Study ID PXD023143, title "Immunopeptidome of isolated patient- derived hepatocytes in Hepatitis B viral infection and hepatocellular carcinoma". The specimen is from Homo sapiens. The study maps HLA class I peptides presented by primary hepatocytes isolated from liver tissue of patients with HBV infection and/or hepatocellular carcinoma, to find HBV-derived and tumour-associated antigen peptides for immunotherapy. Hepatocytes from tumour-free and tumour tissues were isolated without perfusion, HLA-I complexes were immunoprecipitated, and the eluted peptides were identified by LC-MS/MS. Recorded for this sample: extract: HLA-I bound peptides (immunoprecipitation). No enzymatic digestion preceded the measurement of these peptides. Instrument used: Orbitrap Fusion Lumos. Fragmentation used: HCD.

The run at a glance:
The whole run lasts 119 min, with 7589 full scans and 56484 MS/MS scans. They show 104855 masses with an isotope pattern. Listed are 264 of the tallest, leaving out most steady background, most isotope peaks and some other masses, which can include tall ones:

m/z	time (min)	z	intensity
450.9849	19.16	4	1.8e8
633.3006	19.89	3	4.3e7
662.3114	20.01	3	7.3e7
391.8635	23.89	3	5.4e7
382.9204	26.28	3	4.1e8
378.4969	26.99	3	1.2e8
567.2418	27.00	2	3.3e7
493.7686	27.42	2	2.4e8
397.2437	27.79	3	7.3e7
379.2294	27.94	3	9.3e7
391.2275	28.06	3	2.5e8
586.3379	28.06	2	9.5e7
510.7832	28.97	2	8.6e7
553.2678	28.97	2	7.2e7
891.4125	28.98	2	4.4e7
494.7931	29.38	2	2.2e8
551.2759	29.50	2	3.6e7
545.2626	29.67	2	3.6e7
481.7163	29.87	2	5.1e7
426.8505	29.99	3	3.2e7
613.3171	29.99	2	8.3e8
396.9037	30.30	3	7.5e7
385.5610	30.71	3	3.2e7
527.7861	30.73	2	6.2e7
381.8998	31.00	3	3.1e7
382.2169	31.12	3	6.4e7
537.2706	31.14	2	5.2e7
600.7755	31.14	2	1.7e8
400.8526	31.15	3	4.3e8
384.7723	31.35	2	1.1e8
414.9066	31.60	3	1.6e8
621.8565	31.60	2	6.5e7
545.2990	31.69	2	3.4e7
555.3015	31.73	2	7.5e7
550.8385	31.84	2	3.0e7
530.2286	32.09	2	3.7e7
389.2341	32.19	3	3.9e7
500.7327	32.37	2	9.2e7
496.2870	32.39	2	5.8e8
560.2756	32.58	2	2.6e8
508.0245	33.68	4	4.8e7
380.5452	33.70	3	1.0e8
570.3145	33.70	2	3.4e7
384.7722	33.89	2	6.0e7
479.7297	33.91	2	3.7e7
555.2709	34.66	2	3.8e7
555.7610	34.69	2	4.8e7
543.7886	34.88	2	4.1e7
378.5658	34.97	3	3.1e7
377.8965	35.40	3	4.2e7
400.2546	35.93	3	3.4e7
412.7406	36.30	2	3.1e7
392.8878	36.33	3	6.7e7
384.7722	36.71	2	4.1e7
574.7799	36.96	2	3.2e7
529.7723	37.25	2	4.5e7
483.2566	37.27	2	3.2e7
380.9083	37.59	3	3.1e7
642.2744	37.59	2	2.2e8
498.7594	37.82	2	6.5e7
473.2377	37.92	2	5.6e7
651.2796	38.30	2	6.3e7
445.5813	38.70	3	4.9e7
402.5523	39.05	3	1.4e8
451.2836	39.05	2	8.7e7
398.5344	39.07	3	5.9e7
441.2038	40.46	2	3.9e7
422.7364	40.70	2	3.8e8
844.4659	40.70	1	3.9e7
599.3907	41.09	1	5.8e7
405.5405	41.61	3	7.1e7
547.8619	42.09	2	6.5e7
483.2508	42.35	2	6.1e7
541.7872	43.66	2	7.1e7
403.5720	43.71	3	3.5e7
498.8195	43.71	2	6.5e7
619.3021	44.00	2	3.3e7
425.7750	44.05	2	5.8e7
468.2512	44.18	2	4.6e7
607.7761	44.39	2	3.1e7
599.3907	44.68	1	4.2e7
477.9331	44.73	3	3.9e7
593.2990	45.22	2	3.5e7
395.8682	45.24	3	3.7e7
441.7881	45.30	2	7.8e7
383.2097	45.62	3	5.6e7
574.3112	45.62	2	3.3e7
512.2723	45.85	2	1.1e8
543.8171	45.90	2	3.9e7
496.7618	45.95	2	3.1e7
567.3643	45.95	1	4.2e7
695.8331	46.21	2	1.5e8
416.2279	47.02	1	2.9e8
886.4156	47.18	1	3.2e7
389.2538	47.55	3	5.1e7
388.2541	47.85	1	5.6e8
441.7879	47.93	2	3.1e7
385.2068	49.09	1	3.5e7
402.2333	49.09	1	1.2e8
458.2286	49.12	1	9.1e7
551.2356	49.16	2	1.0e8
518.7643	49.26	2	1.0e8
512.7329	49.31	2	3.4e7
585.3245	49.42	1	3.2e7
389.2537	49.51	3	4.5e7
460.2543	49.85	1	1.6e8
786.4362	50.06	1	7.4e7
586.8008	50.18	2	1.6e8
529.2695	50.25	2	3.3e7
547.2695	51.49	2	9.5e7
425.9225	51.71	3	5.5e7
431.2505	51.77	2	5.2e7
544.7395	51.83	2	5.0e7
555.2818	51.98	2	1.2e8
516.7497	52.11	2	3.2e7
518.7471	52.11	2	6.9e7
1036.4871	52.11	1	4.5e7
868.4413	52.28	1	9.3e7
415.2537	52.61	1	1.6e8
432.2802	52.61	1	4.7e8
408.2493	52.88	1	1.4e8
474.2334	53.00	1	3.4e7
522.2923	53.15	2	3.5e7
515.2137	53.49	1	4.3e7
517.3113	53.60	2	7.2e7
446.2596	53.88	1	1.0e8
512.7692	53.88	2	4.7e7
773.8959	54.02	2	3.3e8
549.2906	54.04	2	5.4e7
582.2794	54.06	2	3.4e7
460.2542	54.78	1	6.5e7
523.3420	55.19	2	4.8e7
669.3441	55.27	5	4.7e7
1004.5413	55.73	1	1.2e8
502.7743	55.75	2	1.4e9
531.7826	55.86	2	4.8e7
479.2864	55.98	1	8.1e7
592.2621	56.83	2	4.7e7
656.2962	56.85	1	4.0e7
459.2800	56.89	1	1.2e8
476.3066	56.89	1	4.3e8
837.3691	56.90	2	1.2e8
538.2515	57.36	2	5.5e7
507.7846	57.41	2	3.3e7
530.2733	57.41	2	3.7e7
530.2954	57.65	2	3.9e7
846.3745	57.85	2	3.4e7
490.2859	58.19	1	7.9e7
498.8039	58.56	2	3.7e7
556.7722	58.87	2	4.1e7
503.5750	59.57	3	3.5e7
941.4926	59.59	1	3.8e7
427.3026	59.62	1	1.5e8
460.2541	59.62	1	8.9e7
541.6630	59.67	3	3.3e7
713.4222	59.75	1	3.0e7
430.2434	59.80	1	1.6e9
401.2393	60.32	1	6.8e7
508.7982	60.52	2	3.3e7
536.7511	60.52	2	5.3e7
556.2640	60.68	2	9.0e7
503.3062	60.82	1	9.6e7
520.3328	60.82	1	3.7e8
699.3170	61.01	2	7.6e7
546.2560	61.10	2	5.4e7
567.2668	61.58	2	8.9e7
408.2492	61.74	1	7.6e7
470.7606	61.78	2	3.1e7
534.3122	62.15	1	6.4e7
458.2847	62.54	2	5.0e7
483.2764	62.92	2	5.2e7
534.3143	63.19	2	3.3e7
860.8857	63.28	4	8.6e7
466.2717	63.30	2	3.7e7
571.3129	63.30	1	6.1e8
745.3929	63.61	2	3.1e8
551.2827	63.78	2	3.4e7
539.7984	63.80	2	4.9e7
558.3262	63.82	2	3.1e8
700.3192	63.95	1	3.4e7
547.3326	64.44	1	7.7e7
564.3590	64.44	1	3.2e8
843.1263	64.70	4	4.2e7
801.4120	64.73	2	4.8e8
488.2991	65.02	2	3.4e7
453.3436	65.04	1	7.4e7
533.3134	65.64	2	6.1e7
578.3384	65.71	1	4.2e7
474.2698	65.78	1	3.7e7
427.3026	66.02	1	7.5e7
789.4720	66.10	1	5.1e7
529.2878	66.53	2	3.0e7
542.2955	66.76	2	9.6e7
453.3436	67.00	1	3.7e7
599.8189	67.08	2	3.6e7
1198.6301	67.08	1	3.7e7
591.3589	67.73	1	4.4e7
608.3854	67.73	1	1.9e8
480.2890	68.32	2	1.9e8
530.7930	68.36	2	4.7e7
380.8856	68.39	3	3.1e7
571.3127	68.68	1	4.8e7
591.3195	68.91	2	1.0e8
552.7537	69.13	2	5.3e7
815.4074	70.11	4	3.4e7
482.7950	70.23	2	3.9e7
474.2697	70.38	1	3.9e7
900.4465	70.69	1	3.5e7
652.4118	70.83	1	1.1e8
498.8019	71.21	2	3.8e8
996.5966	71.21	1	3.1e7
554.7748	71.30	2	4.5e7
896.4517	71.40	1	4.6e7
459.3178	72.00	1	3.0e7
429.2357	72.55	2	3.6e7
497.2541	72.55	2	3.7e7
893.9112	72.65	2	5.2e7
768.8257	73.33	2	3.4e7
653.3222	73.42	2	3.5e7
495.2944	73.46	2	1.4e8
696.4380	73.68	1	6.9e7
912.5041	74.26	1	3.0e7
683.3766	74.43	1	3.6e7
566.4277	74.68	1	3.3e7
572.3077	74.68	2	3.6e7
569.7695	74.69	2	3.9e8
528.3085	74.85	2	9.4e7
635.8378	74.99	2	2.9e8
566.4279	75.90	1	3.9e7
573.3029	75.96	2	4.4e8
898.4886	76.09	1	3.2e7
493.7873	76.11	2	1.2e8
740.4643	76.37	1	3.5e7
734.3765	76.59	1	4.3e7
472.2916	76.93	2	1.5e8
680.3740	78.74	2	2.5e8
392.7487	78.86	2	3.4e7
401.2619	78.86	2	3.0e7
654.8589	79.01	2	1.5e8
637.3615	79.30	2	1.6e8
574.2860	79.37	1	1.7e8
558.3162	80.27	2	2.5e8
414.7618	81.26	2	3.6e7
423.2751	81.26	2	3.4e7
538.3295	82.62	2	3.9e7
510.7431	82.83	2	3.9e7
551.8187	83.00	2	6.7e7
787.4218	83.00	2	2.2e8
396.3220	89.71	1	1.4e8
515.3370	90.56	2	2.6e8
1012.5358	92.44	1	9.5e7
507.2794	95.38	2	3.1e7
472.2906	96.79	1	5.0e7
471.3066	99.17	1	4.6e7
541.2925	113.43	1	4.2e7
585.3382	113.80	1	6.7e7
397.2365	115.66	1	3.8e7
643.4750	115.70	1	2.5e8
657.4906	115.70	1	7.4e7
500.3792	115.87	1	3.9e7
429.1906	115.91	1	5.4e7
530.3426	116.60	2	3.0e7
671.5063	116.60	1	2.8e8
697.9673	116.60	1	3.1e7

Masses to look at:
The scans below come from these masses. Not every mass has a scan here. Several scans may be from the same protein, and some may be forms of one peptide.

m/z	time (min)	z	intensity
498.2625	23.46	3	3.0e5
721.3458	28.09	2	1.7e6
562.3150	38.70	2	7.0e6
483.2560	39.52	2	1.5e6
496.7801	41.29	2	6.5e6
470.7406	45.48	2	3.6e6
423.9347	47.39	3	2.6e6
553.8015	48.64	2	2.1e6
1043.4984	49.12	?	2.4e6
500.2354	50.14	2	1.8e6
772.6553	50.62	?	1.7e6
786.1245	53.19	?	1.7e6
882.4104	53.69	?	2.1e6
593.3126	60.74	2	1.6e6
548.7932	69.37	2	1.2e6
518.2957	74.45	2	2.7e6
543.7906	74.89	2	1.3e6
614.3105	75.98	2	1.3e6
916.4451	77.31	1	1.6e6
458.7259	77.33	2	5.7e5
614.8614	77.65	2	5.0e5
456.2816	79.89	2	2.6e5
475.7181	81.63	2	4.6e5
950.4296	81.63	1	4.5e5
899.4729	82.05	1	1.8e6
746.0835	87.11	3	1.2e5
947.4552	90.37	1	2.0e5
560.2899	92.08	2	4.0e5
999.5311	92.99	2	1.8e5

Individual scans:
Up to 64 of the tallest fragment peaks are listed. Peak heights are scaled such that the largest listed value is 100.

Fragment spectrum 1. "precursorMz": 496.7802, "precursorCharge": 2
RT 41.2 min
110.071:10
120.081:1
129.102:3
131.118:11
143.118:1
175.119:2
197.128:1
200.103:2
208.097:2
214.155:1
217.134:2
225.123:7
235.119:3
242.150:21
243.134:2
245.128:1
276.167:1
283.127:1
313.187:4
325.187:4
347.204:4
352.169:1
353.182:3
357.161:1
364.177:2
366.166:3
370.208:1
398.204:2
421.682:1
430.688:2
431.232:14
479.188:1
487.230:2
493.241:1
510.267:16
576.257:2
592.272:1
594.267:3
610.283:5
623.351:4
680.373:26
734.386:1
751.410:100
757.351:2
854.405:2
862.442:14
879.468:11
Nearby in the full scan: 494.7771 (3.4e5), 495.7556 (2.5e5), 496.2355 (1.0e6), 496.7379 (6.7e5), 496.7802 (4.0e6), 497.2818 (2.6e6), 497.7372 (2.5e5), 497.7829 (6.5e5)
Peaks accounted for:
  175.119 y1
  200.103 QA internal
  214.155 a2
  225.123 b2-NH3
  242.150 b2
  276.167 y2
  313.187 b3
  347.204 y3
  353.182 b4-NH3
  370.208 b4
  431.232 y8-H2O++
  493.241 y4-NH3
  510.267 y4
  623.351 y5
  680.373 y6
  734.386 y7-NH3
  751.410 y7
  862.442 y8-NH3
  879.468 y8
Proposed sequence: IQAGIYATR [0.99]
From: Sorbitol dehydrogenase (SORD, Q00796)

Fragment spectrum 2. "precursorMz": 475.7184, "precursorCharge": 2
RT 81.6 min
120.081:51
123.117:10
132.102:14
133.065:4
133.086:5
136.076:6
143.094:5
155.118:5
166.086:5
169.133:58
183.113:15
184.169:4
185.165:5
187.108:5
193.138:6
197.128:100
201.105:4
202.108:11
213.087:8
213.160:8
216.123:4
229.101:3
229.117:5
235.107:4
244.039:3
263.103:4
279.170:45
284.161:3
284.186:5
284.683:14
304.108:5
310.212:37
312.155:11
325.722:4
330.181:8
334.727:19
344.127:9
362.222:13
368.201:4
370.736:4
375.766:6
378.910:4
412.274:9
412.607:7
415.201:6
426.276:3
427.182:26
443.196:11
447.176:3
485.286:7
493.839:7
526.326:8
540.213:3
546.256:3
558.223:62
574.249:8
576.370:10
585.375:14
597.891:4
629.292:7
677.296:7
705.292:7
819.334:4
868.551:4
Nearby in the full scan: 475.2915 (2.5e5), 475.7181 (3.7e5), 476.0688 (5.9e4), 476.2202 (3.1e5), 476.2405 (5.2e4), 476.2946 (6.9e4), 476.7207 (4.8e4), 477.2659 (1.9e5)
Peaks accounted for:
  120.081 Imm-F
  132.102 y1
  201.105 a2
  229.101 b2
  229.117 y2-NH3
  312.155 PDV internal
  344.127 b3
  415.201 a4
  427.182 PDVD internal
  443.196 b4
  540.213 b5-H2O
  558.223 b5
  574.249 PDVDF internal
  677.296 a6
  705.292 b6
  819.334 b7
Proposed sequence: MPDVDFNL [0.98]
From: Neuroblast differentiation-associated protein AHNAK (AHNAK, Q09666)

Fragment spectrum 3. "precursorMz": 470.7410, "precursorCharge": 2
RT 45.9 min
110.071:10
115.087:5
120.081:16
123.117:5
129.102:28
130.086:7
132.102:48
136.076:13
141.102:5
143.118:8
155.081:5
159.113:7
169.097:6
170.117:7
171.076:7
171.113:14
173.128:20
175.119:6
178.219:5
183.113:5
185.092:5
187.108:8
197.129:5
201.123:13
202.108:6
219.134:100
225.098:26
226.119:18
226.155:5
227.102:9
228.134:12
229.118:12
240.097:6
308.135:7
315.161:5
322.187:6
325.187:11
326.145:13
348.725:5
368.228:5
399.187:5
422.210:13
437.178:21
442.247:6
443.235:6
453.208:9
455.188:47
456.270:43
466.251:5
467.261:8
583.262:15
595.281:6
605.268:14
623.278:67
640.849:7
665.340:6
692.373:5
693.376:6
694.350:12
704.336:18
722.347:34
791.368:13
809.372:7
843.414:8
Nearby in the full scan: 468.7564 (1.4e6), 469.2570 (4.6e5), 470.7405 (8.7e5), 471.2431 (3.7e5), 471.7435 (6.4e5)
Peaks accounted for:
  110.071 Imm-H
  132.102 y1
  141.102 PA-CO internal
  143.118 AV-CO internal
  159.113 VS-CO internal
  169.097 PA internal
  171.113 AV internal
  187.108 VS internal
  201.123 y2-H2O
  219.134 y2
  225.098 b2
  227.102 EP internal
  308.135 b3-H2O
  326.145 b3
  399.187 TEPA internal
  437.178 b4-H2O
  455.188 b4
  595.281 a6
  605.268 b6-H2O
  623.278 b6
  694.350 a7
  704.336 b7-H2O
  722.347 b7
  791.368 b8-H2O
  809.372 b8
Proposed sequence: SHTEPAVSL [0.99]
From: Cysteine dioxygenase type 1 (CDO1, Q16878)

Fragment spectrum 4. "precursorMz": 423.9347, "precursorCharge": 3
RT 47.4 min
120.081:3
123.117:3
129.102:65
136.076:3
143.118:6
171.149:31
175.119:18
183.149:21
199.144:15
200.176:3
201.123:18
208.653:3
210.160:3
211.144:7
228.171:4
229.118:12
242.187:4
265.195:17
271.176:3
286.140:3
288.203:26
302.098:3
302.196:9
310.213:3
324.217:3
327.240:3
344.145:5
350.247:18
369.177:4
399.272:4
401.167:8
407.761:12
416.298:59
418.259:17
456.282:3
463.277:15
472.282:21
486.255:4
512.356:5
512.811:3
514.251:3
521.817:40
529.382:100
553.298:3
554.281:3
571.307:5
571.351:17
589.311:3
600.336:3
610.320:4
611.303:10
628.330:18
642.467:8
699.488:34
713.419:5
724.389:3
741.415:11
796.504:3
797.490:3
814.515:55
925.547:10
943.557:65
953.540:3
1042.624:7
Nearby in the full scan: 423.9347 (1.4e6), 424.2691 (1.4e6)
Peaks accounted for:
  171.149 VV-CO internal
  175.119 y1
  199.144 VV internal
  200.176 a2
  201.123 VE-CO internal
  208.653 y3++
  210.160 b2-H2O
  211.144 b2-NH3
  228.171 b2
  229.118 VE internal
  242.187 LK internal
  265.195 y4++
  271.176 y2-NH3
  286.140 DGI internal
  288.203 y2
  302.098 EDG internal
  310.213 b3-NH3
  327.240 b3
  344.145 VED internal
  350.247 y6++
  399.272 y3-NH3
  401.167 VEDG internal
  407.761 y7++
  416.298 y3
  418.259 precursor-NH3+++
  456.282 b4
  463.277 y8-H2O++
  472.282 y8++
  512.356 y4-NH3
  512.811 y9-H2O++
  521.817 y9++
  529.382 y4
  553.298 b5-H2O
  554.281 b5-NH3
  571.307 b5
  571.351 y10++
  600.336 a6
  610.320 b6-H2O
  611.303 b6-NH3
  628.330 b6
  642.467 y5
  699.488 y6
  713.419 a7
  724.389 b7-NH3
  741.415 b7
  796.504 y7-H2O
  797.490 y7-NH3
  814.515 y7
  925.547 y8-H2O
  943.557 y8
  1042.624 y9
Proposed sequence: KVVEDGILKLR [0.99]
From: Catenin alpha-1 (CTNNA1, P35221)

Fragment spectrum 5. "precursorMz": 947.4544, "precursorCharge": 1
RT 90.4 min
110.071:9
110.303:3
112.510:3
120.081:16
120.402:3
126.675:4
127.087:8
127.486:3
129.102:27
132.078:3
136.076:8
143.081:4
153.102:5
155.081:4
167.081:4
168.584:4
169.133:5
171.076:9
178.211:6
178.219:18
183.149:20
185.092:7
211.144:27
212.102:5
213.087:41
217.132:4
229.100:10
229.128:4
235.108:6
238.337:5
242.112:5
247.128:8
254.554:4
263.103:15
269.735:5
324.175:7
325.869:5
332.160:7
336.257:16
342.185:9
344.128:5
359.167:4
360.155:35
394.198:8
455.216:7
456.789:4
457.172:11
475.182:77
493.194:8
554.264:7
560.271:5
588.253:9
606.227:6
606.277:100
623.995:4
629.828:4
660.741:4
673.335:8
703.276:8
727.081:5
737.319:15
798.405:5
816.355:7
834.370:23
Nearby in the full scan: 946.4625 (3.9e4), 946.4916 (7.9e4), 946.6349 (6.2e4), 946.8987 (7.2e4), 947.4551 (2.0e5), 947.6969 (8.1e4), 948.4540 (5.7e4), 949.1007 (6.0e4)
Peaks accounted for:
  120.081 Imm-F
  183.149 a2
  211.144 b2
  247.128 y2
  342.185 b3
  344.128 MPD internal
  360.155 PDF internal
  394.198 y3
  475.182 PDFD internal
  554.264 b5
  588.253 PMPDF internal
  606.277 y5
  703.276 PMPDFD internal
  737.319 y6
  816.355 b7
  834.370 y7
Proposed sequence: IPMPDFDL [0.99]
From: Neuroblast differentiation-associated protein AHNAK (AHNAK, Q09666)

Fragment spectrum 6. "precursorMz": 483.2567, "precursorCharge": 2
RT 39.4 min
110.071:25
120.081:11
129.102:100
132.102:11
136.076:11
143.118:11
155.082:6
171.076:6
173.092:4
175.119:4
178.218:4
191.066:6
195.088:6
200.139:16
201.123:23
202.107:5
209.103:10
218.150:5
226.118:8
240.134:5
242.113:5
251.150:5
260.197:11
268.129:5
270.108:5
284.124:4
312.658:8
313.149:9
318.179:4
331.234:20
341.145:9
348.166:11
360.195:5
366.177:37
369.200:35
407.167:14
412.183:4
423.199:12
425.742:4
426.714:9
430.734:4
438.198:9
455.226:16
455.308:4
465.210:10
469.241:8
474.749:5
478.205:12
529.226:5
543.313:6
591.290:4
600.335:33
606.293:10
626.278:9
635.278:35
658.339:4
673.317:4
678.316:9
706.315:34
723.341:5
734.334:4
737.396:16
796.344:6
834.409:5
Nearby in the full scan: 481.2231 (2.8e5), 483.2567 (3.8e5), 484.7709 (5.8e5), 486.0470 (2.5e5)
Peaks accounted for:
  110.071 Imm-H
  132.102 y1
  155.082 GP internal
  195.088 HG internal
  200.139 AK internal
  201.123 a2
  251.150 IH internal
  260.197 y2
  270.108 GPD internal
  284.124 PDA internal
  331.234 y3
  341.145 GPDA internal
  348.166 b3-H2O
  360.195 y7-H2O++
  366.177 b3
  369.200 y7++
  407.167 HGPD internal
  423.199 b4
  425.742 y8++
  543.313 y5
  600.335 y6
  635.278 b6
  678.316 a7
  706.315 b7
  737.396 y7
  834.409 b8
Proposed sequence: DIHGPDAKL [0.99]
From: Neuroblast differentiation-associated protein AHNAK (AHNAK, Q09666)

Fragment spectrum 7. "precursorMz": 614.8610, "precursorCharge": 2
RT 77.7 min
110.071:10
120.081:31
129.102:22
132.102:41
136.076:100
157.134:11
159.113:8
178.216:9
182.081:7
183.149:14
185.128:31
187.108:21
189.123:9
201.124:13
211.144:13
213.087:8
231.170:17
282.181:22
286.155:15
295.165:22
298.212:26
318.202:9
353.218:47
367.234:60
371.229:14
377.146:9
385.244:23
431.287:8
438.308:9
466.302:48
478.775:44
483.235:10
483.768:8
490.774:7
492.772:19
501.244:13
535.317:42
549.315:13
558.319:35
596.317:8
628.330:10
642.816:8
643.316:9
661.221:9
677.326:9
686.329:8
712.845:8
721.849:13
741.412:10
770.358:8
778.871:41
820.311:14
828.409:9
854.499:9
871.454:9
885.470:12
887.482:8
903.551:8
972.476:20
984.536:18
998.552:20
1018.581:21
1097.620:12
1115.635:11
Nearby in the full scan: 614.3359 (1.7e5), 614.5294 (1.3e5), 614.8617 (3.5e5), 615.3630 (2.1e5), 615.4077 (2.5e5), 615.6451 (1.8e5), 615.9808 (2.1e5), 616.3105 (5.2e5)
Peaks accounted for:
  132.102 y1
  183.149 a2
  211.144 b2
  231.170 y2
  371.229 LLSG internal
  490.774 b10-H2O++
  549.315 b11++
  558.319 y11++
  628.330 b6
  741.412 b7
  854.499 b8
  903.551 y9
  998.552 b10
  1018.581 y10
  1097.620 b11
  1115.635 y11
Proposed sequence: LPDSSKLLSGVL [0.99]
From: Mannosyl-oligosaccharide 1,2-alpha-mannosidase IA (MAN1A1, P33908)

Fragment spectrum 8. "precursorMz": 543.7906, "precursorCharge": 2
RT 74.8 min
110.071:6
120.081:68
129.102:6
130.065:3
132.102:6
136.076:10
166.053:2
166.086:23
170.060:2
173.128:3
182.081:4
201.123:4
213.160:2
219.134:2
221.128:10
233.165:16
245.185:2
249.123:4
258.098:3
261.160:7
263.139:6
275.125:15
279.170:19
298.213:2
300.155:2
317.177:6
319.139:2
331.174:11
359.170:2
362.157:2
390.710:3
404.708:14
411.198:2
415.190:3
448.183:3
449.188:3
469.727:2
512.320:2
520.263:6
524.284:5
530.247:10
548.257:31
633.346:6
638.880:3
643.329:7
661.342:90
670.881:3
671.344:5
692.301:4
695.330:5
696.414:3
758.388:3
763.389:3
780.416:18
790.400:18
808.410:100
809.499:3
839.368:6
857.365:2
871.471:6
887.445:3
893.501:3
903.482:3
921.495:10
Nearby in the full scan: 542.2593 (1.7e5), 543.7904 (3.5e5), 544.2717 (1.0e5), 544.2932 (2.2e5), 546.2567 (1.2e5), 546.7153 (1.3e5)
Peaks accounted for:
  110.071 Imm-H
  120.081 Imm-F
  166.086 y1
  213.160 VI internal
  261.160 y2-H2O
  275.125 b2
  279.170 y2
  331.174 b6++
  362.157 b3
  404.708 b7++
  411.198 HSSV internal
  449.188 b4
  520.263 a5
  530.247 b5-H2O
  548.257 b5
  633.346 a6
  643.329 b6-H2O
  661.342 b6
  780.416 a7
  790.400 b7-H2O
  808.410 b7
  893.501 a8
  903.482 b8-H2O
  921.495 b8
Proposed sequence: HHSSVIFIF [0.99]
From: CD109 antigen (CD109, Q6YHK3)

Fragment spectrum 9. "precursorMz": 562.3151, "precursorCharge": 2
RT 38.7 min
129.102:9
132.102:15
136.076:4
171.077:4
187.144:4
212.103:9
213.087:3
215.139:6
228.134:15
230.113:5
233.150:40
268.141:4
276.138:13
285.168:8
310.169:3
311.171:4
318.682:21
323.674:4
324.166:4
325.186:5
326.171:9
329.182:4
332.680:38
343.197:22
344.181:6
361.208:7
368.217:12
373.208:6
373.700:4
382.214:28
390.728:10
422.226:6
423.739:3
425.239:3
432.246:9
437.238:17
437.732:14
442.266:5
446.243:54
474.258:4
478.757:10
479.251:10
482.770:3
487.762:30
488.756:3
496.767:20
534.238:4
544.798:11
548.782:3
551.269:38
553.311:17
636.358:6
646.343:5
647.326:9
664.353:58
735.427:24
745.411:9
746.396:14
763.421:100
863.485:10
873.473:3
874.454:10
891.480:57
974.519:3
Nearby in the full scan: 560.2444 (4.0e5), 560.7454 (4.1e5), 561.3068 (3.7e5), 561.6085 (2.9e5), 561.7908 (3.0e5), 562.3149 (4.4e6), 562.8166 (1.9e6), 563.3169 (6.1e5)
Peaks accounted for:
  132.102 y1
  212.103 QT-H2O internal
  215.139 y2-H2O
  228.134 VQ internal
  230.113 QT internal
  233.150 y2
  268.141 b2-NH3
  276.138 b4++
  285.168 b2
  311.171 VQT-H2O internal
  323.674 b5-H2O++
  324.166 b5-NH3++
  329.182 VQT internal
  332.680 b5++
  343.197 y3-H2O
  344.181 y3-NH3
  361.208 y3
  373.208 b6-H2O++
  373.700 b6-NH3++
  382.214 b6++
  422.226 b3
  437.238 b7-H2O++
  437.732 b7-NH3++
  442.266 y4-H2O
  446.243 b7++
  487.762 b8-H2O++
  496.767 b8++
  534.238 b4-NH3
  551.269 b4
  553.311 precursor-H2O++
  636.358 a5
  646.343 b5-H2O
  647.326 b5-NH3
  664.353 b5
  735.427 a6
  745.411 b6-H2O
  746.396 b6-NH3
  763.421 b6
  863.485 a7
  873.473 b7-H2O
  874.454 b7-NH3
  891.480 b7
  974.519 b8-H2O
Proposed sequence: QRHEIVQTL [0.99]
From: Methanethiol oxidase (SELENBP1, Q13228)

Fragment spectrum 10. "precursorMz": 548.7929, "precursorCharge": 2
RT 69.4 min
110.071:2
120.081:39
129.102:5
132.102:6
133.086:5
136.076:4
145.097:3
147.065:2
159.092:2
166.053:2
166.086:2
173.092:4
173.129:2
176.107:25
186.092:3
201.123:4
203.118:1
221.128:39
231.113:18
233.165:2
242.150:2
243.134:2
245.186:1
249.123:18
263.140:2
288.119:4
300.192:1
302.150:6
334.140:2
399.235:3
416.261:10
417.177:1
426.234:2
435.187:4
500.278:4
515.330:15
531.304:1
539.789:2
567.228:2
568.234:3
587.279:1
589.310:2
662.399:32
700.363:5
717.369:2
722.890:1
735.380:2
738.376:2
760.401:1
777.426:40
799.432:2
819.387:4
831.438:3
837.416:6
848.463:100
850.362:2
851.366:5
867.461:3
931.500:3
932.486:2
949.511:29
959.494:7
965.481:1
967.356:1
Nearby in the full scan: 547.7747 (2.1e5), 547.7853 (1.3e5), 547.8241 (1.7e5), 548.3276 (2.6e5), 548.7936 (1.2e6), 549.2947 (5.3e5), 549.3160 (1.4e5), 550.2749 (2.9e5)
Peaks accounted for:
  120.081 Imm-F
  132.102 y1
  145.097 TA-CO internal
  173.092 TA internal
  221.128 a2
  231.113 b2-H2O
  242.150 y2-H2O
  243.134 y2-NH3
  249.123 b2
  288.119 TAD internal
  302.150 b3-H2O
  334.140 ADF internal
  399.235 y3-NH3
  416.261 y3
  417.177 b4-H2O
  435.187 b4
  515.330 y4
  531.304 FVRQ internal
  539.789 precursor-H2O++
  662.399 y5
  760.401 y6-NH3
  777.426 y6
  831.438 y7-NH3
  848.463 y7
  931.500 y8-H2O
  932.486 y8-NH3
  949.511 y8
  965.481 b8
Proposed sequence: FTADFVRQL [0.99]
From: Serine/threonine-protein kinase SMG1 (SMG1, Q96Q15)

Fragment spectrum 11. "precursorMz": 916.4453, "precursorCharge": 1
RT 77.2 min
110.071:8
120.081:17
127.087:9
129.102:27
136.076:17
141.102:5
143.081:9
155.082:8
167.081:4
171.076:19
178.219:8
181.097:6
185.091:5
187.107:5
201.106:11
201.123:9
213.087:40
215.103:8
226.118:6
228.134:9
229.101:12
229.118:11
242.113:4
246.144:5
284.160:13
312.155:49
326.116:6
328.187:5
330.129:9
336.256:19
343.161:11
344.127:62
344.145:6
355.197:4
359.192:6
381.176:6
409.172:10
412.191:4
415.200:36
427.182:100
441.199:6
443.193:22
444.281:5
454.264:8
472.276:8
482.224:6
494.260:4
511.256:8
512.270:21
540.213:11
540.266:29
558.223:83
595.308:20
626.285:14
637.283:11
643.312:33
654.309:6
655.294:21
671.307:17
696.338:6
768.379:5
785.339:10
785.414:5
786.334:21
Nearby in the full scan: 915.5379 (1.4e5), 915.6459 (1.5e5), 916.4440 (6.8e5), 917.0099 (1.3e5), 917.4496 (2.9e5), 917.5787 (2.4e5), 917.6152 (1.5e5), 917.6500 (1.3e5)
Peaks accounted for:
  201.106 a2
  228.134 y2-H2O
  229.101 b2
  246.144 y2
  312.155 PDV internal
  328.187 VDL internal
  330.129 DVD internal
  343.161 DLN internal
  344.127 b3
  415.200 a4
  427.182 PDVD internal
  443.193 b4
  540.213 b5-H2O
  540.266 PDVDL internal
  558.223 b5
  643.312 a6
  654.309 PDVDLN internal
  671.307 b6
  768.379 y7-NH3
  785.339 b7
Proposed sequence: MPDVDLNL [0.98]
From: Neuroblast differentiation-associated protein AHNAK (AHNAK, Q09666)

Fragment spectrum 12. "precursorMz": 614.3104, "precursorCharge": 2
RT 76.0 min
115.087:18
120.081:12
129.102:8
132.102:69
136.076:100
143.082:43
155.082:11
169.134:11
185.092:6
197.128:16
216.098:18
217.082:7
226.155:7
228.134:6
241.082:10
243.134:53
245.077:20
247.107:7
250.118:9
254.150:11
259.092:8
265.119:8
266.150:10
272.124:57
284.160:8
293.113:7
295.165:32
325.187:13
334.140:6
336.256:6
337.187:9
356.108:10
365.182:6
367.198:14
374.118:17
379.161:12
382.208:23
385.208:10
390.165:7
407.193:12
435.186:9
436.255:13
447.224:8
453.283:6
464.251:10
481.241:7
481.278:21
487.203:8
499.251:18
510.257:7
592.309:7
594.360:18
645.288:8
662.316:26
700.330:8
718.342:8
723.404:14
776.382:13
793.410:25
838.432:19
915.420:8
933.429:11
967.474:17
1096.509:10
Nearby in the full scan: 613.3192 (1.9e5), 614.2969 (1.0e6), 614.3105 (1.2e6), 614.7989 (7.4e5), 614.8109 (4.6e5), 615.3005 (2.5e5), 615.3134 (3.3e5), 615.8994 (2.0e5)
Peaks accounted for:
  132.102 y1
  155.082 b2
  226.155 a3
  243.134 y2-H2O
  254.150 b3
  325.187 PVQ internal
  356.108 EDE-H2O internal
  365.182 b4-NH3
  374.118 EDE internal
  382.208 b4
  453.283 a5
  464.251 b5-NH3
  481.278 b5
  487.203 y4-H2O
  594.360 b6
  723.404 b7
  838.432 b8
  967.474 b9
  1096.509 b10
Proposed sequence: GPVQVLEDEEL [0.99]
From: Methanethiol oxidase (SELENBP1, Q13228)

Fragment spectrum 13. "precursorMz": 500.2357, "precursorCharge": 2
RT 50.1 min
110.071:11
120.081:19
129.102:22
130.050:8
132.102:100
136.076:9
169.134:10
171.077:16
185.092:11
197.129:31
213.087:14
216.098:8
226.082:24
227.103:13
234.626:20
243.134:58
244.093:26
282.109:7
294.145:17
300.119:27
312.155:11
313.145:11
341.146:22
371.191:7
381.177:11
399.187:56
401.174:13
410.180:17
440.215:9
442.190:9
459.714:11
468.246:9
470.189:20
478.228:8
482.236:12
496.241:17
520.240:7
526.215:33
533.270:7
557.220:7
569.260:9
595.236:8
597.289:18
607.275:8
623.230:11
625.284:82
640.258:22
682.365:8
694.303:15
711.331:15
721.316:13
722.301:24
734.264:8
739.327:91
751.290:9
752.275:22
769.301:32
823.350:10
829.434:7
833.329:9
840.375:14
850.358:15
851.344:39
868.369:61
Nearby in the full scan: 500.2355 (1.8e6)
Peaks accounted for:
  132.102 y1
  169.134 a2
  185.092 SP internal
  197.129 b2
  213.087 PD internal
  216.098 EN-CO internal
  226.082 EN-H2O internal
  227.103 PE internal
  243.134 y2-H2O
  244.093 EN internal
  282.109 PDS-H2O internal
  294.145 b3-H2O
  300.119 PDS internal
  312.155 b3
  341.146 PEN internal
  371.191 a4
  381.177 b4-H2O
  399.187 b4
  468.246 a5
  470.189 PENE internal
  478.228 b5-H2O
  496.241 b5
  526.215 PDSPE internal
  597.289 a6
  607.275 b6-H2O
  625.284 b6
  640.258 PDSPEN internal
  711.331 a7
  721.316 b7-H2O
  722.301 b7-NH3
  739.327 b7
  840.375 a8
  850.358 b8-H2O
  851.344 b8-NH3
  868.369 b8
Proposed sequence: VPDSPENEL [0.60]; else PVDSPENEL [0.40]
From: InaD-like protein (PATJ, Q8NI35), if the peptide is right

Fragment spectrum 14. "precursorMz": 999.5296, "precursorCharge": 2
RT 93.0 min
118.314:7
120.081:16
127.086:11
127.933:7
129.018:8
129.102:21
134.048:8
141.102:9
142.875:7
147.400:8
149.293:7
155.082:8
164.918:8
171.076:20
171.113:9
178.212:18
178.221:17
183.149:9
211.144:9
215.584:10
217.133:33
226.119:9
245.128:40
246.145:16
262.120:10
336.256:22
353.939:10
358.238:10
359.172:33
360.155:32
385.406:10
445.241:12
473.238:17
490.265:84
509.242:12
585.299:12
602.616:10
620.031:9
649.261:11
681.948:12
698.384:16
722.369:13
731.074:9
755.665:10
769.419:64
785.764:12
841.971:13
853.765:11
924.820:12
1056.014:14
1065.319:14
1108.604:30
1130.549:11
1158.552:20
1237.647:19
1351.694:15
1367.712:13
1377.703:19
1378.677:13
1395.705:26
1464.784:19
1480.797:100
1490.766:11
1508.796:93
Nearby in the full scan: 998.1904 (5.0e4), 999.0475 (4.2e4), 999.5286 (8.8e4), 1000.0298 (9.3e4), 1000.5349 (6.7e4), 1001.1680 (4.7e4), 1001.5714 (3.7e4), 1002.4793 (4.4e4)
Peaks accounted for:
  120.081 Imm-F
  246.145 y2
  359.172 PFN internal
  473.238 y4-NH3
  490.265 y4
  585.299 b5
  698.384 b6
  769.419 b7
  1108.604 b10
  1237.647 b11
  1367.712 a13
  1377.703 b13-H2O
  1378.677 b13-NH3
  1395.705 b13
  1480.797 a14
  1508.796 b14
Proposed sequence: ADIERIAPLEEGTLPFNL [0.90]
From: Electrogenic aspartate/glutamate antiporter SLC25A13, mitochondrial (SLC25A13, Q9UJS0)

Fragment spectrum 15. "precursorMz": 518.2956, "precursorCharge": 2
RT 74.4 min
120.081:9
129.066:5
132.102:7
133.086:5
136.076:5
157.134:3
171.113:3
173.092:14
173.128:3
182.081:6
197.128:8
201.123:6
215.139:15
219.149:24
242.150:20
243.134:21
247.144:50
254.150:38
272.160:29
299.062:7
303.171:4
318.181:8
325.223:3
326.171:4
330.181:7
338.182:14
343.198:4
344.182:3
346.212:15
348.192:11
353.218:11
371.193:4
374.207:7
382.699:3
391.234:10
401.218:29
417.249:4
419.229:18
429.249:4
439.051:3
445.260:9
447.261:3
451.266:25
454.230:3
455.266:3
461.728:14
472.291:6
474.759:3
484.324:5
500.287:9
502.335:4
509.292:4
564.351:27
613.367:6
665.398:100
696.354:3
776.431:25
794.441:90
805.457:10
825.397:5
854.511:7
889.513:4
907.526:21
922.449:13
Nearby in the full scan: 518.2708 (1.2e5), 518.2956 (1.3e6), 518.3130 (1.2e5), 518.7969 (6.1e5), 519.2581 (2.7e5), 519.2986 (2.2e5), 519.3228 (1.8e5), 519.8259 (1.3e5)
Peaks accounted for:
  129.066 b2
  136.076 Imm-Y
  182.081 y1
  197.128 TL-H2O internal
  215.139 TL internal
  242.150 b3
  243.134 LE internal
  326.171 LET-H2O internal
  338.182 y2
  343.198 a4
  344.182 LET internal
  371.193 b4
  445.260 y7-H2O++
  451.266 y3
  454.230 b5-H2O
  484.324 TLLR internal
  509.292 precursor-H2O++
  564.351 y4
  665.398 y5
  776.431 y6-H2O
  794.441 y6
  854.511 b8
  889.513 y7-H2O
  907.526 y7
Proposed sequence: GALETLLRY [0.99]
From: Programmed cell death 6-interacting protein (PDCD6IP, Q8WUM4)

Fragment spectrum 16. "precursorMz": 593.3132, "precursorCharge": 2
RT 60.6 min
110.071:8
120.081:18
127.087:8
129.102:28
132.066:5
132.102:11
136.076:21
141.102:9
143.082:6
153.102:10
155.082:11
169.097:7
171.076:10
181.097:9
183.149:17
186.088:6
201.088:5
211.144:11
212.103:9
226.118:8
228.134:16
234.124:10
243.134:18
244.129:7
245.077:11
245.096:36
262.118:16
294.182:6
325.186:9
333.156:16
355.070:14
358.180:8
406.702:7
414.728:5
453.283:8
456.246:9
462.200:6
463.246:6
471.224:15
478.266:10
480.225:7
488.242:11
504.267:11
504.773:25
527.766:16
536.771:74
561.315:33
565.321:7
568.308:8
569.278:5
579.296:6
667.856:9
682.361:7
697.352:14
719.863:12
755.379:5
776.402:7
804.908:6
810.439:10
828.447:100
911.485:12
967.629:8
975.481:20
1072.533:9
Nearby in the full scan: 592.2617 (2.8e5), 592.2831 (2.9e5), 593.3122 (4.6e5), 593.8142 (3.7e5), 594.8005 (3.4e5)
Peaks accounted for:
  132.102 y1
  183.149 a2
  211.144 b2
  243.134 y2-H2O
  294.182 b3-CH4SO
  325.186 PNL internal
  358.180 b3
  414.728 y7++
  453.283 PNLK internal
  456.246 y8-CH4SO++
  463.246 b8++
  488.242 y8++
  504.267 y4
  504.773 y9-CH4SO++
  527.766 b9++
  536.771 y9++
  561.315 precursor-CH4SO++
  568.308 PNLKD internal
  569.278 b5
  682.361 b6
  697.352 PNLKDE internal
  828.447 y7
  911.485 y8-CH4SO
  975.481 y8
  1072.533 y9
Proposed sequence: LPM[+15.9949]PNLKDEL [0.99]
From: Methanethiol oxidase (SELENBP1, Q13228)

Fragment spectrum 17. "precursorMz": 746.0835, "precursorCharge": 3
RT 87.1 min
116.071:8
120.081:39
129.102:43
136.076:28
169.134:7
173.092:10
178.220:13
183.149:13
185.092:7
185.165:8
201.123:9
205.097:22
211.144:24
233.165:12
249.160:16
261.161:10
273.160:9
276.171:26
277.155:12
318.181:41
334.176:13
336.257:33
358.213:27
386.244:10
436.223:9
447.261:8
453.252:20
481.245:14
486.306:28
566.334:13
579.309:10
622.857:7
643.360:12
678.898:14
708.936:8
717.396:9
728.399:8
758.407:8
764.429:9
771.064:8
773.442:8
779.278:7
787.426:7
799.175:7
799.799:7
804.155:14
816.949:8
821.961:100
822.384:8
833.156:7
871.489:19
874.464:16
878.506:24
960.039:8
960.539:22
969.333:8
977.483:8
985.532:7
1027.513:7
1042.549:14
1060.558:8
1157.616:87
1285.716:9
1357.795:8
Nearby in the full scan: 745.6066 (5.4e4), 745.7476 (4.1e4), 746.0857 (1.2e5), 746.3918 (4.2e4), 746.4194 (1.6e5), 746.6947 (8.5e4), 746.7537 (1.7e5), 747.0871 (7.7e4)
Peaks accounted for:
  116.071 y1
  120.081 Imm-F
  136.076 Imm-Y
  173.092 y2
  183.149 LP-CO internal
  185.092 PS internal
  205.097 b2
  211.144 LP internal
  233.165 LF-CO internal
  249.160 LY-CO internal
  261.161 LF internal
  276.171 FK internal
  277.155 LY internal
  318.181 b3
  334.176 GLY internal
  358.213 PLF internal
  447.261 GLYL internal
  453.252 a4
  481.245 b4
  486.306 PLFK internal
  579.309 y13++
  643.360 y14++
  764.429 y16-H2O++
  773.442 y16++
  787.426 y9
  821.961 y17++
  874.464 y10
  878.506 y18++
  960.039 y19++
  1042.549 y12-H2O
  1060.558 y12
  1157.616 y13
  1285.716 y14
Proposed sequence: FGLYLPLFKPSVSTSKAIGGGP [0.99]
From: Electrogenic aspartate/glutamate antiporter SLC25A13, mitochondrial (SLC25A13, Q9UJS0)

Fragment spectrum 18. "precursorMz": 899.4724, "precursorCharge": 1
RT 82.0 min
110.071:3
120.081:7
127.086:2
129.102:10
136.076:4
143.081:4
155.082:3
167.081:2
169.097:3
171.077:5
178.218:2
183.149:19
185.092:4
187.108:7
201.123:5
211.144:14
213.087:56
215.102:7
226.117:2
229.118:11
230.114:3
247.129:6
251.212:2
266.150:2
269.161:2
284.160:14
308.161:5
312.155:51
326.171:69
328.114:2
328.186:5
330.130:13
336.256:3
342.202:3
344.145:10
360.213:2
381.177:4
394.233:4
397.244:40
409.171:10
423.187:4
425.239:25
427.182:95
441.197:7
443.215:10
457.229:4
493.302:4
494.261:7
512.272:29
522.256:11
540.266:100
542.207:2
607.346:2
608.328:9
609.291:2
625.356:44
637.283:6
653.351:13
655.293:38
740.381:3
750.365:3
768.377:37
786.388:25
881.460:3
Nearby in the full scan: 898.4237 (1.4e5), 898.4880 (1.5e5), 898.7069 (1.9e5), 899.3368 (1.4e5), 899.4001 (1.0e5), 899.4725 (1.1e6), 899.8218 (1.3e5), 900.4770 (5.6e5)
Peaks accounted for:
  183.149 a2
  211.144 b2
  229.118 y2-H2O
  247.129 y2
  312.155 PDV internal
  326.171 b3
  328.186 VDL internal
  330.130 DVD internal
  342.202 y3-H2O
  344.145 DLD internal
  360.213 y3
  397.244 a4
  425.239 b4
  427.182 PDVD internal
  443.215 DVDL internal
  457.229 y4-H2O
  512.272 a5
  522.256 b5-H2O
  540.266 b5
  625.356 a6
  653.351 b6
  655.293 PDVDLD internal
  740.381 a7
  750.365 b7-H2O
  768.377 b7
  786.388 y7
  881.460 precursor-H2O
Proposed sequence: LPDVDLDL [0.50]; else IPDVDLDL [0.50]
From: Neuroblast differentiation-associated protein AHNAK (AHNAK, Q09666)

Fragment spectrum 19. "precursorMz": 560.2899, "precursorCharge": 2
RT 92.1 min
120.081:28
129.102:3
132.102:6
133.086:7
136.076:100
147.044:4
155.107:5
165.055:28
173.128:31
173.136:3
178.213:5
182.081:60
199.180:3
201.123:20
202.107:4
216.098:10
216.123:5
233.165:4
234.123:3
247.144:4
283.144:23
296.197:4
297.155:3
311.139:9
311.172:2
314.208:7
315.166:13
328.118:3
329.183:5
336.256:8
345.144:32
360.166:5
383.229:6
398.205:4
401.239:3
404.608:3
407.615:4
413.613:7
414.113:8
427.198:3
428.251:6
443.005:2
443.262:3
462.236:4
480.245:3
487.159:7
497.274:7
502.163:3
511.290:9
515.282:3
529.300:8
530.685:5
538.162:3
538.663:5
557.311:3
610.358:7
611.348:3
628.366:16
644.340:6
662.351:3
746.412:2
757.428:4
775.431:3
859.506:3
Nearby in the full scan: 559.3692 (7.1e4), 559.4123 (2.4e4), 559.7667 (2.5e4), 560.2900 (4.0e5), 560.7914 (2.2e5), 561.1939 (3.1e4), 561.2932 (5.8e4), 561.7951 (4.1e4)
Peaks accounted for:
  120.081 Imm-F
  136.076 Imm-Y
  173.128 a2
  182.081 y1
  201.123 b2
  216.098 SQ internal
  247.144 VF internal
  283.144 FY-CO internal
  296.197 b3-H2O
  297.155 SQV-H2O internal
  311.139 FY internal
  311.172 ISQ-H2O internal
  314.208 b3
  315.166 SQV internal
  329.183 ISQ internal
  345.144 y2
  383.229 b4-H2O
  401.239 b4
  428.251 ISQV internal
  462.236 SQVF internal
  511.290 b5-H2O
  529.300 b5
  610.358 b6-H2O
  628.366 b6
  757.428 b7-H2O
  775.431 b7
Proposed sequence: SLISQVFYY [0.99]
From: E3 ubiquitin-protein ligase UBR1 (UBR1, Q8IWV7)

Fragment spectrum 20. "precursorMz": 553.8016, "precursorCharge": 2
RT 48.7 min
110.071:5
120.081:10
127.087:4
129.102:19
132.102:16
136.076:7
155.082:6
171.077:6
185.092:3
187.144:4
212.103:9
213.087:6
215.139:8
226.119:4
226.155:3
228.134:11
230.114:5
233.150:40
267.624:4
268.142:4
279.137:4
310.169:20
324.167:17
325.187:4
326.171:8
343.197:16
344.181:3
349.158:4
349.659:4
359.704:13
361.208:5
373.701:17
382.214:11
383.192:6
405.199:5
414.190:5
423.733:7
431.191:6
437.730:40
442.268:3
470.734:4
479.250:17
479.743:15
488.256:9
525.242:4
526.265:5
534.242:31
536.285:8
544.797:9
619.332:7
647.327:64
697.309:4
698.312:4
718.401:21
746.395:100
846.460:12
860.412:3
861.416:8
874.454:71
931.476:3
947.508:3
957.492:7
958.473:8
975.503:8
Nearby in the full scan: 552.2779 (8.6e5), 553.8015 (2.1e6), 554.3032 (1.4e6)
Against scan 9, this peptide measures about 17.03 Da lighter. Recurring here: that scan's y1, y2 and y3. Shifted by that mass, divided by the ion's charge: scan 9's b2 to 268.142, b3 to 405.199, b4 to 534.242, b4++ to 267.624, b5 to 647.327.
Peaks accounted for:
  110.071 Imm-H
  132.102 y1
  212.103 QT-H2O internal
  215.139 y2-H2O
  228.134 VQ internal
  230.114 QT internal
  233.150 y2
  267.624 b4++
  268.142 b2
  324.167 b5++
  343.197 y3-H2O
  344.181 y3-NH3
  361.208 y3
  373.701 b6++
  405.199 b3
  437.730 b7++
  442.268 y4-H2O
  479.250 b8-H2O++
  479.743 b8-NH3++
  488.256 b8++
  534.242 b4
  544.797 precursor-H2O++
  619.332 a5
  647.327 b5
  718.401 a6
  746.395 b6
  846.460 a7
  874.454 b7
  947.508 a8
  957.492 b8-H2O
  958.473 b8-NH3
  975.503 b8
Proposed sequence: [-17.0265]-QRHEIVQTL [0.99]
From: Methanethiol oxidase (SELENBP1, Q13228)

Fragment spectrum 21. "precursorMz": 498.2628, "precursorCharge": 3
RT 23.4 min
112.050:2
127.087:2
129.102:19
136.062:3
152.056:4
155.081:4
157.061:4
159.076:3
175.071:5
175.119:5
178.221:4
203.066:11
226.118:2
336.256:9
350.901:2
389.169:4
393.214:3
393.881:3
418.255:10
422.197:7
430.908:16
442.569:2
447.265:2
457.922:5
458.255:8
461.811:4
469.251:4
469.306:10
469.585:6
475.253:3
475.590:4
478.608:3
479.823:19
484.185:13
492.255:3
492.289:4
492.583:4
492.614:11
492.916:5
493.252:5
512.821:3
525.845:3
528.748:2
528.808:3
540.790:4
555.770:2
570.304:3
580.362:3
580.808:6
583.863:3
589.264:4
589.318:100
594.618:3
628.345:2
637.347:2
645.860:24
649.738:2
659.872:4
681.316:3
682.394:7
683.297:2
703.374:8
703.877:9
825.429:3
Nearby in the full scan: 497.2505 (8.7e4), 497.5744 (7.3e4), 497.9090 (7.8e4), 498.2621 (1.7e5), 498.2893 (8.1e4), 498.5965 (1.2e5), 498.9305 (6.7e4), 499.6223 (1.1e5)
Peaks accounted for: none made
Proposed sequence: no confident match

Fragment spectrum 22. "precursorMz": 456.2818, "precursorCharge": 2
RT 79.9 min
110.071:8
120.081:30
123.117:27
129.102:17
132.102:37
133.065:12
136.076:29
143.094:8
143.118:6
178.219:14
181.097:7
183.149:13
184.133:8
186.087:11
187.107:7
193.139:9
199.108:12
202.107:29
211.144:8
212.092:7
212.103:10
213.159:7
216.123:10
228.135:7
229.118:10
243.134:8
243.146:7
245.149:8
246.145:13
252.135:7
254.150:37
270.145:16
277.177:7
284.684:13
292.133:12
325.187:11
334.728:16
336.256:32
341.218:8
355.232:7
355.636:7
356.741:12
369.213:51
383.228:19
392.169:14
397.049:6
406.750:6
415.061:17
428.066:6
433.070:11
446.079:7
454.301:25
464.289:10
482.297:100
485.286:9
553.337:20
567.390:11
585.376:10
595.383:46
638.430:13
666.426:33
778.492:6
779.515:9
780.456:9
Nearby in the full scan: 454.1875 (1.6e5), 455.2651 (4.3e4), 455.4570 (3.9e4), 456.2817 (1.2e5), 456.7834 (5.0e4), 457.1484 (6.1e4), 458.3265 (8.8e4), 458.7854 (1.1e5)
Peaks accounted for:
  132.102 y1
  181.097 b2-H2O
  199.108 b2
  252.135 b3-H2O
  270.145 b3
  341.218 y3-H2O
  355.232 AVIA internal
  369.213 b4
  454.301 a5
  464.289 b5-H2O
  482.297 b5
  553.337 b6
  780.456 b8
Proposed sequence: PTAVIANLL [0.85]; else LPTAVIANL [0.05]

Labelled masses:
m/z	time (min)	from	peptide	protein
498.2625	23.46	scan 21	unassigned	-
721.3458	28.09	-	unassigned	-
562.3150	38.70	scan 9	QRHEIVQTL	SELENBP1
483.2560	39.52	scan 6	DIHGPDAKL	AHNAK
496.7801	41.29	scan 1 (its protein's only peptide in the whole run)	IQAGIYATR	SORD (rests on one peptide)
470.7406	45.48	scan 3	SHTEPAVSL	CDO1
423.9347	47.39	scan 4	KVVEDGILKLR	CTNNA1
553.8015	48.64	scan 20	[-17.0265]-QRHEIVQTL	SELENBP1
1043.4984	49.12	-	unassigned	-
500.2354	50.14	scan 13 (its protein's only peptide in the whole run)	VPDSPENEL (uncertain)	PATJ, if the peptide is right (rests on one peptide)
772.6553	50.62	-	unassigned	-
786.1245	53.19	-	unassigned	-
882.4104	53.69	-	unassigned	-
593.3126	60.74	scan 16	LPM[+15.9949]PNLKDEL	SELENBP1
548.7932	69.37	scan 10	FTADFVRQL	SMG1
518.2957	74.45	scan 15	GALETLLRY	PDCD6IP
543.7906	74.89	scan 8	HHSSVIFIF	CD109
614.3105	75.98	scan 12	GPVQVLEDEEL	SELENBP1
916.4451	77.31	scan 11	MPDVDLNL	AHNAK
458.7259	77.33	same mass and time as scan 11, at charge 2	MPDVDLNL	AHNAK
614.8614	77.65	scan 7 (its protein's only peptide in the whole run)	LPDSSKLLSGVL	MAN1A1 (rests on one peptide)
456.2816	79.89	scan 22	PTAVIANLL	-
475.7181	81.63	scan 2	MPDVDFNL	AHNAK
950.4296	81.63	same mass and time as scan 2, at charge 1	MPDVDFNL	AHNAK
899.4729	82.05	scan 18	LPDVDLDL (I or L uncertain)	AHNAK
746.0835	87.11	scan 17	FGLYLPLFKPSVSTSKAIGGGP	SLC25A13
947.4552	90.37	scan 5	IPMPDFDL	AHNAK
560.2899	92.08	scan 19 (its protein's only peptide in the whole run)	SLISQVFYY	UBR1 (rests on one peptide)
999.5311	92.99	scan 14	ADIERIAPLEEGTLPFNL	SLC25A13

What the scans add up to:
- Scans 2, 5, 6, 11 and 18: 5 peptides of Neuroblast differentiation-associated protein AHNAK (AHNAK, Q09666). These scans cover residues 1069-1076, 1325-1332, 2314-2321, 2963-2970 and 3268-3276 of its 5890 residues.
- Scans 9, 12, 16 and 20: 3 peptides of Methanethiol oxidase (SELENBP1, Q13228). These scans cover residues 63-72, 234-242 and 359-369 of its 472 residues.
- Scans 14 and 17: 2 peptides of Electrogenic aspartate/glutamate antiporter SLC25A13, mitochondrial (SLC25A13, Q9UJS0). These scans cover residues 288-305 and 654-675 of its 675 residues.